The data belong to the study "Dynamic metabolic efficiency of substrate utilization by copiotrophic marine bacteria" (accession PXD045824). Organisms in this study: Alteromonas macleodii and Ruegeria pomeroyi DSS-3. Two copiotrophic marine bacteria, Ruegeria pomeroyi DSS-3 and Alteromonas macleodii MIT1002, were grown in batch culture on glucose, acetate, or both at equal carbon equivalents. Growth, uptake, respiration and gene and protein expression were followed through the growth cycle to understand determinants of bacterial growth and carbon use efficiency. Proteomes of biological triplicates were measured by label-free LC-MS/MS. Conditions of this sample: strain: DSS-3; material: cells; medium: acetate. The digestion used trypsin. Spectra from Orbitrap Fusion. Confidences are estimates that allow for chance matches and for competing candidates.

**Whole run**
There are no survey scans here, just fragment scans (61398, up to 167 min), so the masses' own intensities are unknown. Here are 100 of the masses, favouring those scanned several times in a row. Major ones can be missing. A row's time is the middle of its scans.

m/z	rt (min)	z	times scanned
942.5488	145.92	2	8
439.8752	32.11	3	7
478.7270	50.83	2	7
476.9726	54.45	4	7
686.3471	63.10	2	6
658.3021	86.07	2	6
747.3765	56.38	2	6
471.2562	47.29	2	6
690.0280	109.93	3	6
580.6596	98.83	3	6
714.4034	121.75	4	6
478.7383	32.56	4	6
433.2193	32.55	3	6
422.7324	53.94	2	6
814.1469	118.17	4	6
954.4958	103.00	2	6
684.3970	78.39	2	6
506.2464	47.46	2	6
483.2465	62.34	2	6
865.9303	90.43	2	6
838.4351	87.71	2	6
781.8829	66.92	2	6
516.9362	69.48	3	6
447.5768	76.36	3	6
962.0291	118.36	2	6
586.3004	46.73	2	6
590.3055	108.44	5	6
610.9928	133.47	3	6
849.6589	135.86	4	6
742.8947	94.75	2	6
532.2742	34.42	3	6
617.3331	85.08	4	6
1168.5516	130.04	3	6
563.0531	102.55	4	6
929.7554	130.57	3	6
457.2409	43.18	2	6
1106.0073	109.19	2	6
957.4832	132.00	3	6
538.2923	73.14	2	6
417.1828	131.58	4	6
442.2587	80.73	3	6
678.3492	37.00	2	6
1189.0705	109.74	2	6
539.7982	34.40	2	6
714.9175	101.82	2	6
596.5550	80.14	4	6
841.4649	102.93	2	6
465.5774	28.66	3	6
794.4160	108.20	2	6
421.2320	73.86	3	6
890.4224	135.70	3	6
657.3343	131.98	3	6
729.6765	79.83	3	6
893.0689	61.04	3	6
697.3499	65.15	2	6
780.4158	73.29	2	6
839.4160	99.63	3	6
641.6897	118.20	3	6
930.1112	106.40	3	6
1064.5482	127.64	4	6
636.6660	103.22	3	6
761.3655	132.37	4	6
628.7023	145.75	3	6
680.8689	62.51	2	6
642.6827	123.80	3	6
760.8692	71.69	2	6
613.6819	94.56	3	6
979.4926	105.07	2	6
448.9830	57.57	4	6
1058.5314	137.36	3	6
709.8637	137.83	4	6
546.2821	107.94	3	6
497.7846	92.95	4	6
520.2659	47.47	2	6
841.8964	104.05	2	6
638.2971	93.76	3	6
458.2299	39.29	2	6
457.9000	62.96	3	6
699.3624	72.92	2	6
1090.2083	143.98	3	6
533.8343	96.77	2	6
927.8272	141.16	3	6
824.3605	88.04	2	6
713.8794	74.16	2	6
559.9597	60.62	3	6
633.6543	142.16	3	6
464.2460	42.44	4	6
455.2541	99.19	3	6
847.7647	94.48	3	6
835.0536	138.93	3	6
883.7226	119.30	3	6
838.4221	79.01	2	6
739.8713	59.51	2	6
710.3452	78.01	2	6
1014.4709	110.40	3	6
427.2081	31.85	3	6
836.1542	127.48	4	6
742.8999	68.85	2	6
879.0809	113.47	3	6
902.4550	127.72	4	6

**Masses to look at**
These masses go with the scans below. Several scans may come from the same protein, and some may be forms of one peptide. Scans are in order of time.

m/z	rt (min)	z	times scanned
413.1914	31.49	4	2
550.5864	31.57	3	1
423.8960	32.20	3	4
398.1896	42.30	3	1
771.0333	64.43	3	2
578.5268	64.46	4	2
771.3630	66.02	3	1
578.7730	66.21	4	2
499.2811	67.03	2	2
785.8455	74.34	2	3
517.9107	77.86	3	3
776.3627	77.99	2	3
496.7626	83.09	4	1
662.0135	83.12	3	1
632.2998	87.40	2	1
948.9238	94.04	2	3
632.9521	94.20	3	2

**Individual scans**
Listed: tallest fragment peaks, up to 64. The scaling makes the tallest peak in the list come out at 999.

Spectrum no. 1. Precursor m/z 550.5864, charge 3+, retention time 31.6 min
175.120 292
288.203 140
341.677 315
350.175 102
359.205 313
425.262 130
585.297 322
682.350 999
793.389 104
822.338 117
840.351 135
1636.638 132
Call: AATNHEESQPC(cam)HLR, probability 90%
Matched peaks: y1 175.12; y2 288.20; y5^2+ 341.68; y3 425.26; y4 585.30; y5 682.35; y6-NH3 793.39; b8-H2O 822.34; b8 840.35

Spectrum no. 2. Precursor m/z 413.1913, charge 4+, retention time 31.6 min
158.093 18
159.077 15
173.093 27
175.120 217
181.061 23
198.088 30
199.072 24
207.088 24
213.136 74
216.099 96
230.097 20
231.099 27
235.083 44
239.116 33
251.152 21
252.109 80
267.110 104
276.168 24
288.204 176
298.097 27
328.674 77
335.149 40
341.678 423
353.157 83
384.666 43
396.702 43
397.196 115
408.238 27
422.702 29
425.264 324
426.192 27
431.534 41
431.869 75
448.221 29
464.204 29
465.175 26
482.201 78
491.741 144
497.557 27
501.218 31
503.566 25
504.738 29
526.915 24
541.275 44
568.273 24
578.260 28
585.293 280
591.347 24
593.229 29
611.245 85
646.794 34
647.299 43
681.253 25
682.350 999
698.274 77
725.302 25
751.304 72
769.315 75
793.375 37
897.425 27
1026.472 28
Same neutral mass as scan 1, in a different charge state and at about the same time. The peaks in common include that scan's y1, y2, y3, y4, y5 and y5^2+.
Call: AATNHEESQPC(cam)HLR, probability 99%
Matched peaks: y1-NH3 158.09; int. AT 173.09; y1 175.12; int. TN-H2O 198.09; y3^2+ 213.14; int. TN 216.10; b5-H2O^2+ 239.12; int. HL 251.15; int. NH 252.11; int. HE 267.11; y2 288.20; int. C(cam)H 298.10; int. TNH-H2O 335.15; y5^2+ 341.68; int. TNH 353.16; y6-NH3^2+ 397.20; y3-NH3 408.24; y3 425.26; y10^3+ 431.53; int. TNHE 482.20; y8-H2O^2+ 504.74; y13^3+ 526.92; y4-NH3 568.27; y9^2+ 578.26; y4 585.29; y10^2+ 646.79; y10^2+ iso1 647.30; y5 682.35; y6-NH3 793.38; y7 897.43; y8 1026.47

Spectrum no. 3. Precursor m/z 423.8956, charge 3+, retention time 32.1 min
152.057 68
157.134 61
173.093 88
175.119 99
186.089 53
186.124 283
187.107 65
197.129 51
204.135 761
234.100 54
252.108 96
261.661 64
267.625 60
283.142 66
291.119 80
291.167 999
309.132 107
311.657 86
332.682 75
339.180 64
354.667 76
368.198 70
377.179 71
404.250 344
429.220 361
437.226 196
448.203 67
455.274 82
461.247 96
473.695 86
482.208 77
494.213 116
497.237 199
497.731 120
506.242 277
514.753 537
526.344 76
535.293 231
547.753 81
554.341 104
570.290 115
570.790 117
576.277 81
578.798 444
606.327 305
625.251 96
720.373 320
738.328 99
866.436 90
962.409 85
Call: IKGNHNAMLSGK, probability 99%
Matched peaks: int. NA 186.09; y2-H2O 186.12; y2-NH3 187.11; y2 204.14; int. NH 252.11; y3 291.17; int. GNH 309.13; b6^2+ 332.68; b7^2+ 368.20; y4 404.25; y8^2+ 429.22; int. KGNH 437.23; y10-NH3^2+ 506.24; y10^2+ 514.75; y5 535.29; y11-NH3^2+ 570.29; y11-NH3^2+ iso1 570.79; y11^2+ 578.80; y6 606.33; y7 720.37; b8 866.44

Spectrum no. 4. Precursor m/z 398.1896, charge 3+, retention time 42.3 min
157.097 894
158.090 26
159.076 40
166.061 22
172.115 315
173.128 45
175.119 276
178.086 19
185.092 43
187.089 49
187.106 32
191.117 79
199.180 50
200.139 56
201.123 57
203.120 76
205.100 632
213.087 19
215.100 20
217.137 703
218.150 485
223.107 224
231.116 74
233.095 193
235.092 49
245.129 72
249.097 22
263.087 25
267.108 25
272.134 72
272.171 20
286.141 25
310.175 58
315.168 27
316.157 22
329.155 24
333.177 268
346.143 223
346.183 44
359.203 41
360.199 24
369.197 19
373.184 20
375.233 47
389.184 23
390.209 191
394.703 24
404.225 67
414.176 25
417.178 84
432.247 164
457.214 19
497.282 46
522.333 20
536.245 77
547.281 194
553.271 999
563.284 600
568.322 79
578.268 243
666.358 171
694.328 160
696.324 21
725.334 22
Call: no confident match

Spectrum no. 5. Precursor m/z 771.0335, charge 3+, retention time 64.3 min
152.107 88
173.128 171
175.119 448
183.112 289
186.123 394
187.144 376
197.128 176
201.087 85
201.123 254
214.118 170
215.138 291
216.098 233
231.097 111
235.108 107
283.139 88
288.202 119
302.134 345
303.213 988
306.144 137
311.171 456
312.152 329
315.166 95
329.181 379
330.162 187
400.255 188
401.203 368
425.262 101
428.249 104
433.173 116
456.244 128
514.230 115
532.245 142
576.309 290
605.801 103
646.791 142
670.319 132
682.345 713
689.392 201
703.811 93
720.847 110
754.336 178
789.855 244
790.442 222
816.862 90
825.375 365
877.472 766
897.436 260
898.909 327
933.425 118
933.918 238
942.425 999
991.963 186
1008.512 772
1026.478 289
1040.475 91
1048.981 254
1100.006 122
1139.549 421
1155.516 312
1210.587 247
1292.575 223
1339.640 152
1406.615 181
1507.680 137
Against scan 1, this peptide measures about 661.34 Da heavier. Shared peaks include scan 1's y1, y2, y3 and y5.
Call: LTNVSFAATNHEESQPC(cam)HLR, probability 99%
Matched peaks: y1 175.12; int. NV-CO 186.12; a2 187.14; b2-H2O 197.13; int. NV 214.12; b2 215.14; int. TN 216.10; int. SF 235.11; y2 288.20; int. SFA 306.14; b3-H2O 311.17; b3-NH3 312.15; int. TNV 315.17; b3 329.18; a4 400.26; y3 425.26; b4 428.25; y10^2+ 646.79; y5 682.35; y11^2+ 703.81; y12^2+ 754.34; y13^2+ 789.86; y14-NH3^2+ 816.86; y14^2+ 825.38; y7 897.44; y15^2+ 898.91; y16-H2O^2+ 933.43; y16-NH3^2+ 933.92; y16^2+ 942.43; y17^2+ 991.96; y8 1026.48; y18-NH3^2+ 1040.48; y18^2+ 1048.98; b11-NH3 1139.55; y9 1155.52; y10 1292.58; y11 1406.62; y12 1507.68
Likely also present: VTEAMMSTISADKR/2 at m/z 770.38, with b2 201.12; y2 303.21; b3 330.16; b4 401.20; b5 532.25; y5 576.31; y6 689.39; y7 790.44; y8 877.47; y9 1008.51; y11 1210.59; y12 1339.64

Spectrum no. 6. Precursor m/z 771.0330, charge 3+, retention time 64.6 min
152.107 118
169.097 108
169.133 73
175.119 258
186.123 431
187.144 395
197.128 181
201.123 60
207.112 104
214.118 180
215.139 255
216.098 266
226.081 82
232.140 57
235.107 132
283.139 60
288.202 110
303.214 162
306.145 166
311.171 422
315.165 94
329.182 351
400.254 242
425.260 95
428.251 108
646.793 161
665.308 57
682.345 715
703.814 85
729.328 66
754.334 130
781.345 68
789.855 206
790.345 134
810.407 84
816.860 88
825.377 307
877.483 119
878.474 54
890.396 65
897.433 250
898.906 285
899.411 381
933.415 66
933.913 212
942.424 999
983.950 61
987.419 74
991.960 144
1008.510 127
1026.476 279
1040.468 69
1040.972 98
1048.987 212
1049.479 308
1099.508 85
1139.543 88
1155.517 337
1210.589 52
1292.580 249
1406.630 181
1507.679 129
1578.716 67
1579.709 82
The same precursor as scan 5 and at about the same time. Recurring here: that scan's y12, y12^2+, y13^2+, y14^2+, y15^2+, y16^2+, y17^2+ and y18^2+.
Call: LTNVSFAATNHEESQPC(cam)HLR, probability 99%
Matched peaks: y1 175.12; int. NV-CO 186.12; a2 187.14; b2-H2O 197.13; int. SF-CO 207.11; int. NV 214.12; b2 215.14; int. TN 216.10; int. SF 235.11; y2 288.20; int. SFA 306.15; b3-H2O 311.17; int. TNV 315.17; b3 329.18; a4 400.25; y3 425.26; b4 428.25; y10^2+ 646.79; y5-NH3 665.31; y5 682.35; y11^2+ 703.81; y12^2+ 754.33; y13-NH3^2+ 781.35; y13^2+ 789.86; y6 810.41; y14-NH3^2+ 816.86; y14^2+ 825.38; y15-NH3^2+ 890.40; y7 897.43; y15^2+ 898.91; y15^2+ iso1 899.41; y16-H2O^2+ 933.42; y16-NH3^2+ 933.91; y16^2+ 942.42; y17^2+ 991.96; y8 1026.48; y18-NH3^2+ 1040.47; y18-NH3^2+ iso1 1040.97; y18^2+ 1048.99; y19^2+ 1099.51; b11-NH3 1139.54; y9 1155.52; y10 1292.58; y11 1406.63; y12 1507.68; y13 1578.72; y13 iso1 1579.71

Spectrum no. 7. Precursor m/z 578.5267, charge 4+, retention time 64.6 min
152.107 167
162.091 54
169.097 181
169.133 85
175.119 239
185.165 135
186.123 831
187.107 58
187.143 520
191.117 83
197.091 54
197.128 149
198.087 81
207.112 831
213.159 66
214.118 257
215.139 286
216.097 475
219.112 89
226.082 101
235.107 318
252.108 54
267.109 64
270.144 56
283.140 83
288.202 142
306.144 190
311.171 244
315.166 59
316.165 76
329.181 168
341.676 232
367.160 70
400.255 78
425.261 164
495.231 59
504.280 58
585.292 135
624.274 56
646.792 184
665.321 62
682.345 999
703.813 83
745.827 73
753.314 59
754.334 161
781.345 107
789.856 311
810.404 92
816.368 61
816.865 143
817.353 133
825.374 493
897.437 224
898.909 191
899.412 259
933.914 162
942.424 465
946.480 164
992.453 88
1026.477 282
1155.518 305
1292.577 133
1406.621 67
Same neutral mass as scan 6, in a different charge state and at about the same time. The peaks in common include that scan's y10^2+, y11, y11^2+, y12^2+, y13^2+, y14^2+, y15^2+ and y16^2+.
Call: LTNVSFAATNHEESQPC(cam)HLR, probability 99%
Matched peaks: int. VS-H2O 169.10; y1 175.12; int. NV-CO 186.12; int. VS 187.11; a2 187.14; int. FA-CO 191.12; b2-H2O 197.13; int. TN-H2O 198.09; int. SF-CO 207.11; int. NV 214.12; b2 215.14; int. TN 216.10; int. FA 219.11; int. SF 235.11; int. NH 252.11; int. HE 267.11; y2 288.20; int. SFA 306.14; b3-H2O 311.17; int. TNV 315.17; b3 329.18; y5^2+ 341.68; y3 425.26; y4 585.29; y10^2+ 646.79; y5-NH3 665.32; y5 682.35; y11^2+ 703.81; y12-NH3^2+ 745.83; y12^2+ 754.33; y13-NH3^2+ 781.35; y13^2+ 789.86; y6 810.40; y14-H2O^2+ 816.37; y14-NH3^2+ 816.87; y14^2+ 825.37; y7 897.44; y15^2+ 898.91; y15^2+ iso1 899.41; y16-NH3^2+ 933.91; y16^2+ 942.42; y8 1026.48; y9 1155.52; y10 1292.58; y11 1406.62

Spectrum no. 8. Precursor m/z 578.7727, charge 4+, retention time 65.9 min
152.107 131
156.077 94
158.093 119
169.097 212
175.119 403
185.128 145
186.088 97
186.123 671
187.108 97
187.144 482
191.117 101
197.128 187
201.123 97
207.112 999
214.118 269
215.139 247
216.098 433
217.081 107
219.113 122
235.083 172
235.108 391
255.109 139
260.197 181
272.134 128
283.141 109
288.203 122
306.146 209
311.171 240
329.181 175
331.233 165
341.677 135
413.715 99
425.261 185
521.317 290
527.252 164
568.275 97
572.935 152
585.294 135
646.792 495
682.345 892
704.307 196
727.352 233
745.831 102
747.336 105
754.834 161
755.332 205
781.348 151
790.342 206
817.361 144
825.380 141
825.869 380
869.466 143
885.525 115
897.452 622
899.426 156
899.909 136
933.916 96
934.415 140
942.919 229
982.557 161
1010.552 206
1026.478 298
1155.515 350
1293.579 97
Relative to scan 5, this peptide measures about 0.98 Da heavier. Shared peaks include that scan's b3, y1, y2, y3, y5, y8, y9 and y10^2+. Shifted by that mass, divided by the ion's charge: that scan's y11^2+ to 704.31, y12^2+ to 754.83, y13^2+ to 790.34, y14^2+ to 825.87, y16^2+ to 942.92.
Call: LTNVSFAATN(deam)HEESQPC(cam)HLR, probability 98%
Matched peaks: y1-NH3 158.09; int. VS-H2O 169.10; y1 175.12; int. NV-CO 186.12; int. VS 187.11; a2 187.14; int. FA-CO 191.12; b2-H2O 197.13; int. SF-CO 207.11; int. NV 214.12; b2 215.14; int. TN 216.10; int. TN(deam) 217.08; int. FA 219.11; int. SF 235.11; y2 288.20; int. SFA 306.15; b3-H2O 311.17; b3 329.18; y5^2+ 341.68; y3 425.26; y4 585.29; y10^2+ 646.79; y5 682.35; y11^2+ 704.31; y12-H2O^2+ 745.83; y12^2+ 754.83; y12^2+ iso1 755.33; y13-H2O^2+ 781.35; y13^2+ 790.34; y14-NH3^2+ 817.36; y14^2+ 825.87; y16-H2O^2+ 933.92; y16-NH3^2+ 934.42; y16^2+ 942.92; y8 1026.48; y9 1155.52

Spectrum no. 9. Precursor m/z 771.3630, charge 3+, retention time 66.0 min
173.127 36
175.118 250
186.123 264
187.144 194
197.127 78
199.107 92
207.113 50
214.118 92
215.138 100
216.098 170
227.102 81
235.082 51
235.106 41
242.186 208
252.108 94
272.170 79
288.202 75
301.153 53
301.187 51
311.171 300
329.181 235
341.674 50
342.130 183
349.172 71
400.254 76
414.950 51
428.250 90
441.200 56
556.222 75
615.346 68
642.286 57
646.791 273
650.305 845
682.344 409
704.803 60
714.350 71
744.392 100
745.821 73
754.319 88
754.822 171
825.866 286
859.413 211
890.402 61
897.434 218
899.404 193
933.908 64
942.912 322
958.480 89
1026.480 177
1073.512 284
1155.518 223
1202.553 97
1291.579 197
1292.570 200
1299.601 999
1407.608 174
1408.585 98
The same neutral mass as scan 8, in a different charge state and at about the same time. Recurring here: that scan's y5, y5^2+, y8, y9, y10^2+, y12^2+, y14^2+ and y16^2+.
Call: LTNVSFAATN(deam)HEESQPC(cam)HLR, probability 98%
Matched peaks: y1 175.12; int. NV-CO 186.12; a2 187.14; b2-H2O 197.13; int. SF-CO 207.11; int. NV 214.12; b2 215.14; int. TN 216.10; int. SF 235.11; y2 288.20; int. NVS 301.15; a3 301.19; b3-H2O 311.17; b3 329.18; y5^2+ 341.67; a4 400.25; b4 428.25; y10^2+ 646.79; y5 682.34; y12-H2O^2+ 745.82; y12^2+ 754.82; y14^2+ 825.87; y15-H2O^2+ 890.40; y7 897.43; y15^2+ 899.40; y16-H2O^2+ 933.91; y16^2+ 942.91; y8 1026.48; y9 1155.52; y10 1292.57; y11 1407.61

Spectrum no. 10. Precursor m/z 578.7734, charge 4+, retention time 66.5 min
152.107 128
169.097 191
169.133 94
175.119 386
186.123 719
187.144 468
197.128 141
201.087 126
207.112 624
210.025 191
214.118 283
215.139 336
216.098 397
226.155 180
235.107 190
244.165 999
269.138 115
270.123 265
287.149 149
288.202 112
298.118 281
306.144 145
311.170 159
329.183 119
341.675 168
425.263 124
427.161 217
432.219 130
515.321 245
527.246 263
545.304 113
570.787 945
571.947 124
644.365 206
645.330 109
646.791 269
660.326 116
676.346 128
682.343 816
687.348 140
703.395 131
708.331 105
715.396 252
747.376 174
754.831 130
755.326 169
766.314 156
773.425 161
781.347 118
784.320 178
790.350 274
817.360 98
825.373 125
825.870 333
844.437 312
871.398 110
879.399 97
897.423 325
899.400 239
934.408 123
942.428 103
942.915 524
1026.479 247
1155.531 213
The same neutral mass as scan 9, in a different charge state and at about the same time. Recurring here: that scan's y7, y8, y9, y10^2+, y12^2+, y14^2+, y15^2+ and y16^2+.
Call: LTNVSFAATN(deam)HEESQPC(cam)HLR, probability 95%
Matched peaks: y1 175.12; a2 187.14; b2-H2O 197.13; b2 215.14; y2 288.20; int. SFA 306.14; b3-H2O 311.17; b3 329.18; y5^2+ 341.68; y3 425.26; b6-NH3 645.33; y10^2+ 646.79; y5 682.34; b13^2+ 708.33; y12^2+ 754.83; y12^2+ iso1 755.33; y13-H2O^2+ 781.35; y13^2+ 790.35; y14-NH3^2+ 817.36; y14^2+ 825.87; y7 897.42; y15^2+ 899.40; y16-NH3^2+ 934.41; y16^2+ 942.92; y8 1026.48; y9 1155.53

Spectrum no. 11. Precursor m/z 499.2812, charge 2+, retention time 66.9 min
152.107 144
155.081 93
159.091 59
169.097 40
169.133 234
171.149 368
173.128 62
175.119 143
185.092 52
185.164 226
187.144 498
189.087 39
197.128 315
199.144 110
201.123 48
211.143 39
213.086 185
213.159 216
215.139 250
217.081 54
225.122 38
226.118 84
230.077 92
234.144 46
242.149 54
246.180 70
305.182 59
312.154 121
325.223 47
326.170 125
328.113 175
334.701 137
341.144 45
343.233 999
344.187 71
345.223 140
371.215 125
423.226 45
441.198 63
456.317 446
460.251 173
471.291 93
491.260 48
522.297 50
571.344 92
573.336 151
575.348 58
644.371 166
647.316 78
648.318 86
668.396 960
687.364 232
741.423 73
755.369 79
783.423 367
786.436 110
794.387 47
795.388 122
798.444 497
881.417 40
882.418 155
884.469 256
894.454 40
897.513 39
Call: LTDPDLPVK, probability 99%
Matched peaks: int. DP-CO 185.09; a2 187.14; int. TD-CO 189.09; b2-H2O 197.13; int. LP 211.14; int. DP 213.09; b2 215.14; int. TD 217.08; y2 246.18; b3-H2O 312.15; y3-H2O 325.22; int. PDL 326.17; int. DPD 328.11; y6^2+ 334.70; y3 343.23; int. PDLP 423.23; int. DPDL 441.20; y4 456.32; y5 571.34; y6 668.40; y7 783.42; y8 884.47

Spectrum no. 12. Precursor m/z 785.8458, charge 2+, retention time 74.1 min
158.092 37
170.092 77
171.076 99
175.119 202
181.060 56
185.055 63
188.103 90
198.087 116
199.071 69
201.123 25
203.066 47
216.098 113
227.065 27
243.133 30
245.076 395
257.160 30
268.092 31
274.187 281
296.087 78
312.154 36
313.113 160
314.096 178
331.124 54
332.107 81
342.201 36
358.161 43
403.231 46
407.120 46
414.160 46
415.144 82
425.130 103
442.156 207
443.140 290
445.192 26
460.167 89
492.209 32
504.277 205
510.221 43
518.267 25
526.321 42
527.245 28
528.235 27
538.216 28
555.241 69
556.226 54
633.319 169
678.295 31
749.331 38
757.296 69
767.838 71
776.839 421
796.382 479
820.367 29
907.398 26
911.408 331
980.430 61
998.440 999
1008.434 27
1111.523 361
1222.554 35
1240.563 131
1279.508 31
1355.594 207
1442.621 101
Call: QSDELSDYETEVR, probability 99%
Matched peaks: y1-NH3 158.09; y1 175.12; int. SD-H2O 185.06; a2 188.10; b2-H2O 198.09; b2-NH3 199.07; int. LS 201.12; int. SD 203.07; b2 216.10; int. DE-H2O 227.07; int. EL 243.13; int. DE 245.08; y2-NH3 257.16; y2 274.19; b3-H2O 313.11; b3-NH3 314.10; b3 331.12; int. SDE 332.11; int. DEL 358.16; y3 403.23; b4-H2O 442.16; b4-NH3 443.14; int. SDEL 445.19; b4 460.17; y4 504.28; b5-H2O 555.24; b5-NH3 556.23; y5 633.32; y11^2+ 678.30; b7-H2O 757.30; p-H2O^2+ 776.84; y6 796.38; y7 911.41; y8-H2O 980.43; y8 998.44; y9 1111.52; y10-H2O 1222.55; y10 1240.56; y11 1355.59; y12 1442.62
Likely also present: GDAHLVFYNADGSTSAAC(cam)GNATR/3 at m/z 785.69, with y5 518.27; y7 749.33; y8 820.37; y9 907.40

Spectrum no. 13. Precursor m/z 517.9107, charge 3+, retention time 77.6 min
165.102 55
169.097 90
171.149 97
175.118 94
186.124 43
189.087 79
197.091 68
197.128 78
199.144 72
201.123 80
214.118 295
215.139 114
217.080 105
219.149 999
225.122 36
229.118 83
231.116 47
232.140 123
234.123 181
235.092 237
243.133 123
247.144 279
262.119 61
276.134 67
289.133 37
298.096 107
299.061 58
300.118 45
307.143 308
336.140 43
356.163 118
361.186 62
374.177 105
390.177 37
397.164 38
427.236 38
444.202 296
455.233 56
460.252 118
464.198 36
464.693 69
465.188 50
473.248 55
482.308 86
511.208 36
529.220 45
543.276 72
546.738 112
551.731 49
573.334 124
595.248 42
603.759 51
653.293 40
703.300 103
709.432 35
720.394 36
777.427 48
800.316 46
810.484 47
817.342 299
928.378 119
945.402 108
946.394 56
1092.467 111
Call: FVVNFQNC(cam)VHC(cam)K, probability 99%
Matched peaks: int. VV-CO 171.15; int. VN-CO 186.12; int. VV 199.14; int. VN 214.12; a2 219.15; int. NF-CO 234.12; b2 247.14; int. NF 262.12; int. FQ 276.13; y2-H2O 289.13; int. HC(cam) 298.10; y2 307.14; int. VNF 361.19; int. NFQ 390.18; int. C(cam)VH 397.16; y3 444.20; b4 460.25; y7-NH3^2+ 464.69; int. NC(cam)VH 511.21; y8^2+ 546.74; y9-NH3^2+ 595.25; y9^2+ 603.76; y10^2+ 653.29; y5 703.30; y6-NH3 800.32; y6 817.34; y7-NH3 928.38; y7 945.40; y8 1092.47

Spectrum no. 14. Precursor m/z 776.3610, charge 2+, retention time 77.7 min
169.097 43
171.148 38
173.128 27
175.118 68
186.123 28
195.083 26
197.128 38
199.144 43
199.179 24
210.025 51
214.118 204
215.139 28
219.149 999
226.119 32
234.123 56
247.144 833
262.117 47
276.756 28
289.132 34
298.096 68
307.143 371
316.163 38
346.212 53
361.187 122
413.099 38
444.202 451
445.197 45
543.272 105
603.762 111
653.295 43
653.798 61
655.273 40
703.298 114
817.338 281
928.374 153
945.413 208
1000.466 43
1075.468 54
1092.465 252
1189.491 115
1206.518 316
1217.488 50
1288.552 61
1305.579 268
The same neutral mass as scan 13, in a different charge state and at about the same time. The peaks in common include scan 13's y2, y3, y5, y6, y7, y8, y9^2+ and y10^2+.
Call: FVVNFQNC(cam)VHC(cam)K, probability 99%
Matched peaks: int. VV-CO 171.15; int. VN-CO 186.12; int. VV 199.14; int. VN 214.12; a2 219.15; int. NF-CO 234.12; b2 247.14; int. NF 262.12; y2-H2O 289.13; int. HC(cam) 298.10; y2 307.14; b3 346.21; int. VNF 361.19; y3 444.20; y4 543.27; y9^2+ 603.76; y10^2+ 653.30; y10^2+ iso1 653.80; y5 703.30; y6 817.34; y7-NH3 928.37; y7 945.41; y8 1092.47; y9-NH3 1189.49; y9 1206.52; y10-NH3 1288.55; y10 1305.58

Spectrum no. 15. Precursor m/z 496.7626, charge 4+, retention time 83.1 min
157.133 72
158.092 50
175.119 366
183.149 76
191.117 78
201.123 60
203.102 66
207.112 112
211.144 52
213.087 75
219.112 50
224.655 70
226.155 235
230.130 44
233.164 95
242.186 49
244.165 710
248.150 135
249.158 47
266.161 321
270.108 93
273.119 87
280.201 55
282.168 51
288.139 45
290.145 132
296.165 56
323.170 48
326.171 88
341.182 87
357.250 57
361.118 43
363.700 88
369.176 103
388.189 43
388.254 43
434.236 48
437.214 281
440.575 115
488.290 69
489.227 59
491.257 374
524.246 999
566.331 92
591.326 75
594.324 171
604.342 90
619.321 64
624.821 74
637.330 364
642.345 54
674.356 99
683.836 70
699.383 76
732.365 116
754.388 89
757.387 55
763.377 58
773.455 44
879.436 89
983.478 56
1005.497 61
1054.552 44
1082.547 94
Call: HKPIDYPKPDGVLSFDR, probability 99%
Matched peaks: y1-NH3 158.09; y1 175.12; int. PI-CO 183.15; int. LS 201.12; int. PI 211.14; int. PD 213.09; y3^2+ 219.11; int. KP 226.16; b2-H2O 248.15; b2 266.16; int. PDG 270.11; y2-NH3 273.12; y2 290.15; b5^2+ 296.17; int. PID 326.17; int. KPD 341.18; int. PDGV 369.18; y3 437.21; y4 524.25; b5 591.33; int. PKPDGV 594.32; y5-H2O 619.32; b11^2+ 624.82; y5 637.33; b12^2+ 674.36; b6 754.39; y9 1005.50

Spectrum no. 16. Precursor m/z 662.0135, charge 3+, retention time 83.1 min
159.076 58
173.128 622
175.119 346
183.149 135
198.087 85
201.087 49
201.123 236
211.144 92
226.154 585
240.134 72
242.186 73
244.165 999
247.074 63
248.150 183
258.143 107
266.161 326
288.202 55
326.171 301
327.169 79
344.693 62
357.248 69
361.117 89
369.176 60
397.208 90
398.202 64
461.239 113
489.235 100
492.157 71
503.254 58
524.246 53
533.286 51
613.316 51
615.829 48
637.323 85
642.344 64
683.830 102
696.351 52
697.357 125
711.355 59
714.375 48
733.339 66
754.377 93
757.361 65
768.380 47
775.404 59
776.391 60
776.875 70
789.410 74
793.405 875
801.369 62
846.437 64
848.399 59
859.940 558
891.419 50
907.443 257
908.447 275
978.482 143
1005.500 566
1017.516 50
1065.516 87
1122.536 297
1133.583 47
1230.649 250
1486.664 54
Same neutral mass as scan 15, at another charge and at about the same time. Recurring here: scan 15's b2, b6, y1, y4, y5 and y9.
Call: HKPIDYPKPDGVLSFDR, probability 99%
Matched peaks: y1 175.12; int. PI-CO 183.15; int. PI 211.14; int. KP 226.15; b2-H2O 248.15; b2 266.16; int. PID 326.17; int. PDGV 369.18; y7^2+ 397.21; int. KPDG 398.20; int. PIDY 489.24; y9^2+ 503.25; y4 524.25; y11^2+ 615.83; y5 637.32; y12^2+ 697.36; b6 754.38; y7-H2O 775.40; y7-NH3 776.39; y15^2+ 859.94; y8-NH3 891.42; y8 908.45; y9 1005.50; y10 1133.58; y11 1230.65
Likely also present: SLGSANPYNMIR/2 at m/z 661.83, with b2 201.12; b3 258.14; y2 288.20; y4 533.29; y5 696.35; y6 793.41; y7 907.44; y8 978.48; y9 1065.52; y10 1122.54

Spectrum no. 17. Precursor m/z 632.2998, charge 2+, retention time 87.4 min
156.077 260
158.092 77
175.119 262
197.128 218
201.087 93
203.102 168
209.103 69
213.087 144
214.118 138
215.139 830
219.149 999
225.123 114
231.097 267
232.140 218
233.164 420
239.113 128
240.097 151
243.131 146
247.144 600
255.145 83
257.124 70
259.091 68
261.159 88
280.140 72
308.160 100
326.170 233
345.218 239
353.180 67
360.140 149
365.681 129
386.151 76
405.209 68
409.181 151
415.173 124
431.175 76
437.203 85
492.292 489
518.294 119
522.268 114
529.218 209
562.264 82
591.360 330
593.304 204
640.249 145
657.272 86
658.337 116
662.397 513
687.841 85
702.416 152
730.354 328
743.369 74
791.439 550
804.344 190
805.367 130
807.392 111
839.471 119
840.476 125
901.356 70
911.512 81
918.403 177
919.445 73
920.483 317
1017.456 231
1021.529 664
Against scan 14, the neutral mass is about 288.12 Da lighter. The peaks in common include scan 14's b2. Shifted by that mass: that scan's y3 to 156.08 (y1 here), y4 to 255.15 (y2 here), y5 to 415.17 (y3 here), y6 to 529.22 (y4 here), y8 to 804.34 (y6 here).
Call: FVVNFQNC(cam)VH, probability 99%
Matched peaks: y1 156.08; a2 219.15; b2 247.14; y2 255.15; y3 415.17; y4 529.22; y5-NH3 640.25; y5 657.27; y6 804.34; y7-NH3 901.36; y8 1017.46

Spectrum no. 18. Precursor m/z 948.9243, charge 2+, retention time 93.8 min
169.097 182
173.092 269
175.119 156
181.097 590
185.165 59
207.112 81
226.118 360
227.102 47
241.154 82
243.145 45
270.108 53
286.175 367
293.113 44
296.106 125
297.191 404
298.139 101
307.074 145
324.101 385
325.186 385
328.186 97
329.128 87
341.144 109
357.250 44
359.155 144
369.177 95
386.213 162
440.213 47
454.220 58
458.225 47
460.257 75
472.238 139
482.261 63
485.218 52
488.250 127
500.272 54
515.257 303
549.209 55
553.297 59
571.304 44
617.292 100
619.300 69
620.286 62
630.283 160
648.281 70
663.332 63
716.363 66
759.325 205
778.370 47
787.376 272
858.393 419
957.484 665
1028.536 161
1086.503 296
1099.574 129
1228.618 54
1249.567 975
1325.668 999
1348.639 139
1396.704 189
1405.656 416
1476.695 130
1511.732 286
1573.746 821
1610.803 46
Call: YC(cam)PAGVYEVVEDEGGPR, probability 99%
Matched peaks: int. PA 169.10; y1 175.12; int. PAG 226.12; int. YE 293.11; a2 296.11; b2 324.10; int. PAGV 325.19; int. EVV 328.19; int. C(cam)PA 329.13; int. EGGP 341.14; y4 386.21; int. PAGVY 488.25; y5 515.26; b5 549.21; int. PAGVYE 617.29; a6 620.29; y6 630.28; b6 648.28; y7 759.33; y15-H2O^2+ 778.37; y15^2+ 787.38; y8 858.39; y10 1086.50; y11 1249.57; y12 1348.64; y13 1405.66; y14 1476.70; y15 1573.75
Likely also present: TALVDAPEAAPIQSELDR/2 at m/z 948.49, with b2 173.09; b3 286.18; b5 500.27; b6 571.30; y5 619.30; y9 1028.54; y10 1099.57; y11 1228.62; y12 1325.67; y13 1396.70; y14 1511.73; y15 1610.80

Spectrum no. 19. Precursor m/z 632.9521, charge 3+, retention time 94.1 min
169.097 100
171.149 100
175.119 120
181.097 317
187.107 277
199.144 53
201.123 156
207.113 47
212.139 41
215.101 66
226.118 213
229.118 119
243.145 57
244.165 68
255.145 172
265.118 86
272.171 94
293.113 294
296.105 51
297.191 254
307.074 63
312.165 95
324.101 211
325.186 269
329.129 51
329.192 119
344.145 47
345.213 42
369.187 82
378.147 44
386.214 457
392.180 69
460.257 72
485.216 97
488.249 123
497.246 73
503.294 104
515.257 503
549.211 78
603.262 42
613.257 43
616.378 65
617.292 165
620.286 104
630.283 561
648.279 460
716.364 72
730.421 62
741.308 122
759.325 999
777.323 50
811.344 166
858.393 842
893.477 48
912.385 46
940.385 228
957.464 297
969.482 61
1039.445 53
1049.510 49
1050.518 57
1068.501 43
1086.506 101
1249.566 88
The same neutral mass as scan 18, at another charge and at about the same time. The peaks in common include scan 18's y1, y4, y5, y6, y7, y8, y10 and y11.
Call: YC(cam)PAGVYEVVEDEGGPR, probability 99%
Matched peaks: int. PA 169.10; int. VV-CO 171.15; y1 175.12; int. VV 199.14; int. EV-CO 201.12; int. PAG 226.12; int. EV 229.12; y2-NH3 255.15; int. YE-CO 265.12; y2 272.17; int. YE 293.11; a2 296.11; y3-NH3 312.17; b2 324.10; int. PAGV 325.19; int. C(cam)PA 329.13; y3 329.19; int. VED 344.15; y4-NH3 369.19; y4 386.21; int. VYE 392.18; int. PAGVY 488.25; y5-H2O 497.25; y5 515.26; b5 549.21; y6-NH3 613.26; int. PAGVYE 617.29; a6 620.29; y6 630.28; b6 648.28; y7-H2O 741.31; y7 759.33; b7 811.34; y8 858.39; a8 912.39; b8 940.39; y9 957.46; b9 1039.45; y10-H2O 1068.50; y10 1086.51; y11 1249.57

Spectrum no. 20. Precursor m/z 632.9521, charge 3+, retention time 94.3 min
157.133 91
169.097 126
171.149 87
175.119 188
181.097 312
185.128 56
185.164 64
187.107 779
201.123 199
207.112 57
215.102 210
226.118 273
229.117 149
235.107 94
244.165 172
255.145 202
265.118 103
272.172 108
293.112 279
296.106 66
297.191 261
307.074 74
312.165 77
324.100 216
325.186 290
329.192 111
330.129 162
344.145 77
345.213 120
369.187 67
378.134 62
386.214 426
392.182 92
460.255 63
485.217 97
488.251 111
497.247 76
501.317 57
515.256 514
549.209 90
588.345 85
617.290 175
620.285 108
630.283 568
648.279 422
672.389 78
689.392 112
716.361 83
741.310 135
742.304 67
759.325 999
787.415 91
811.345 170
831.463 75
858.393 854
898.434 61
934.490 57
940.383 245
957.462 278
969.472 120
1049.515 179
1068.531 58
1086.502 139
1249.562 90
Same precursor as scan 19 and at about the same time. The peaks in common include scan 19's y4, y5, y6, y7, y8, y9, y10 and y11.
Call: YC(cam)PAGVYEVVEDEGGPR, probability 99%
Matched peaks: int. PA 169.10; y1 175.12; int. EV-CO 201.12; int. PAG 226.12; int. EV 229.12; y2-NH3 255.15; int. YE-CO 265.12; y2 272.17; int. YE 293.11; a2 296.11; y3-NH3 312.17; b2 324.10; int. PAGV 325.19; y3 329.19; int. VED 344.15; y4-NH3 369.19; y4 386.21; int. VYE 392.18; int. PAGVY 488.25; y5-H2O 497.25; y5 515.26; b5 549.21; int. PAGVYE 617.29; a6 620.29; y6 630.28; b6 648.28; y7-H2O 741.31; y7-NH3 742.30; y7 759.33; b7 811.35; y8 858.39; b8 940.38; y9 957.46; y10 1086.50; y11 1249.56
Likely also present: ALYDGHAVAAVAATSALAAR/3 at m/z 633.67, with b2 185.13; y5 501.32; y6 588.35; y7 689.39; y9 831.46; b9 898.43; b10 969.47

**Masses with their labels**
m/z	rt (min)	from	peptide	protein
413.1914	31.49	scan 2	AATNHEESQPC(cam)HLR	Electron transfer flavoprotein-ubiquinone oxidoreductase (Q5LXA0)
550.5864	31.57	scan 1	AATNHEESQPC(cam)HLR	Electron transfer flavoprotein-ubiquinone oxidoreductase (Q5LXA0)
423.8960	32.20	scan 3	IKGNHNAMLSGK	Electron transfer flavoprotein-ubiquinone oxidoreductase (Q5LXA0)
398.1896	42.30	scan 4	unassigned	-
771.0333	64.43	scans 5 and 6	LTNVSFAATNHEESQPC(cam)HLR	Electron transfer flavoprotein-ubiquinone oxidoreductase (Q5LXA0)
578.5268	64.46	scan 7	LTNVSFAATNHEESQPC(cam)HLR	Electron transfer flavoprotein-ubiquinone oxidoreductase (Q5LXA0)
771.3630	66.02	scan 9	LTNVSFAATN(deam)HEESQPC(cam)HLR	Electron transfer flavoprotein-ubiquinone oxidoreductase (Q5LXA0)
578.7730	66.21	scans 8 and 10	LTNVSFAATN(deam)HEESQPC(cam)HLR	Electron transfer flavoprotein-ubiquinone oxidoreductase (Q5LXA0)
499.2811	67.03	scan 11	LTDPDLPVK	Electron transfer flavoprotein-ubiquinone oxidoreductase (Q5LXA0)
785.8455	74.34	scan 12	QSDELSDYETEVR	Electron transfer flavoprotein-ubiquinone oxidoreductase (Q5LXA0)
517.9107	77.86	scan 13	FVVNFQNC(cam)VHC(cam)K	Electron transfer flavoprotein-ubiquinone oxidoreductase (Q5LXA0)
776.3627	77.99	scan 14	FVVNFQNC(cam)VHC(cam)K	Electron transfer flavoprotein-ubiquinone oxidoreductase (Q5LXA0)
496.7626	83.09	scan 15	HKPIDYPKPDGVLSFDR	Electron transfer flavoprotein-ubiquinone oxidoreductase (Q5LXA0)
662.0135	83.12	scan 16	HKPIDYPKPDGVLSFDR	Electron transfer flavoprotein-ubiquinone oxidoreductase (Q5LXA0)
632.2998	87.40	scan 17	FVVNFQNC(cam)VH	Electron transfer flavoprotein-ubiquinone oxidoreductase (Q5LXA0)
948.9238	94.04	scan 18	YC(cam)PAGVYEVVEDEGGPR	Electron transfer flavoprotein-ubiquinone oxidoreductase (Q5LXA0)
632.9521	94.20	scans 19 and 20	YC(cam)PAGVYEVVEDEGGPR	Electron transfer flavoprotein-ubiquinone oxidoreductase (Q5LXA0)

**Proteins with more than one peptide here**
- Scans 1, 2, 3, 5, 6, 7, 8, 9, 10, 11, 12, 13, 14, 15, 16, 17, 18, 19 and 20: 9 peptides of Electron transfer flavoprotein-ubiquinone oxidoreductase (SPO0316, Q5LXA0). These scans cover residues 334-345, 360-372, 435-480 and 493-521 of its 548 residues.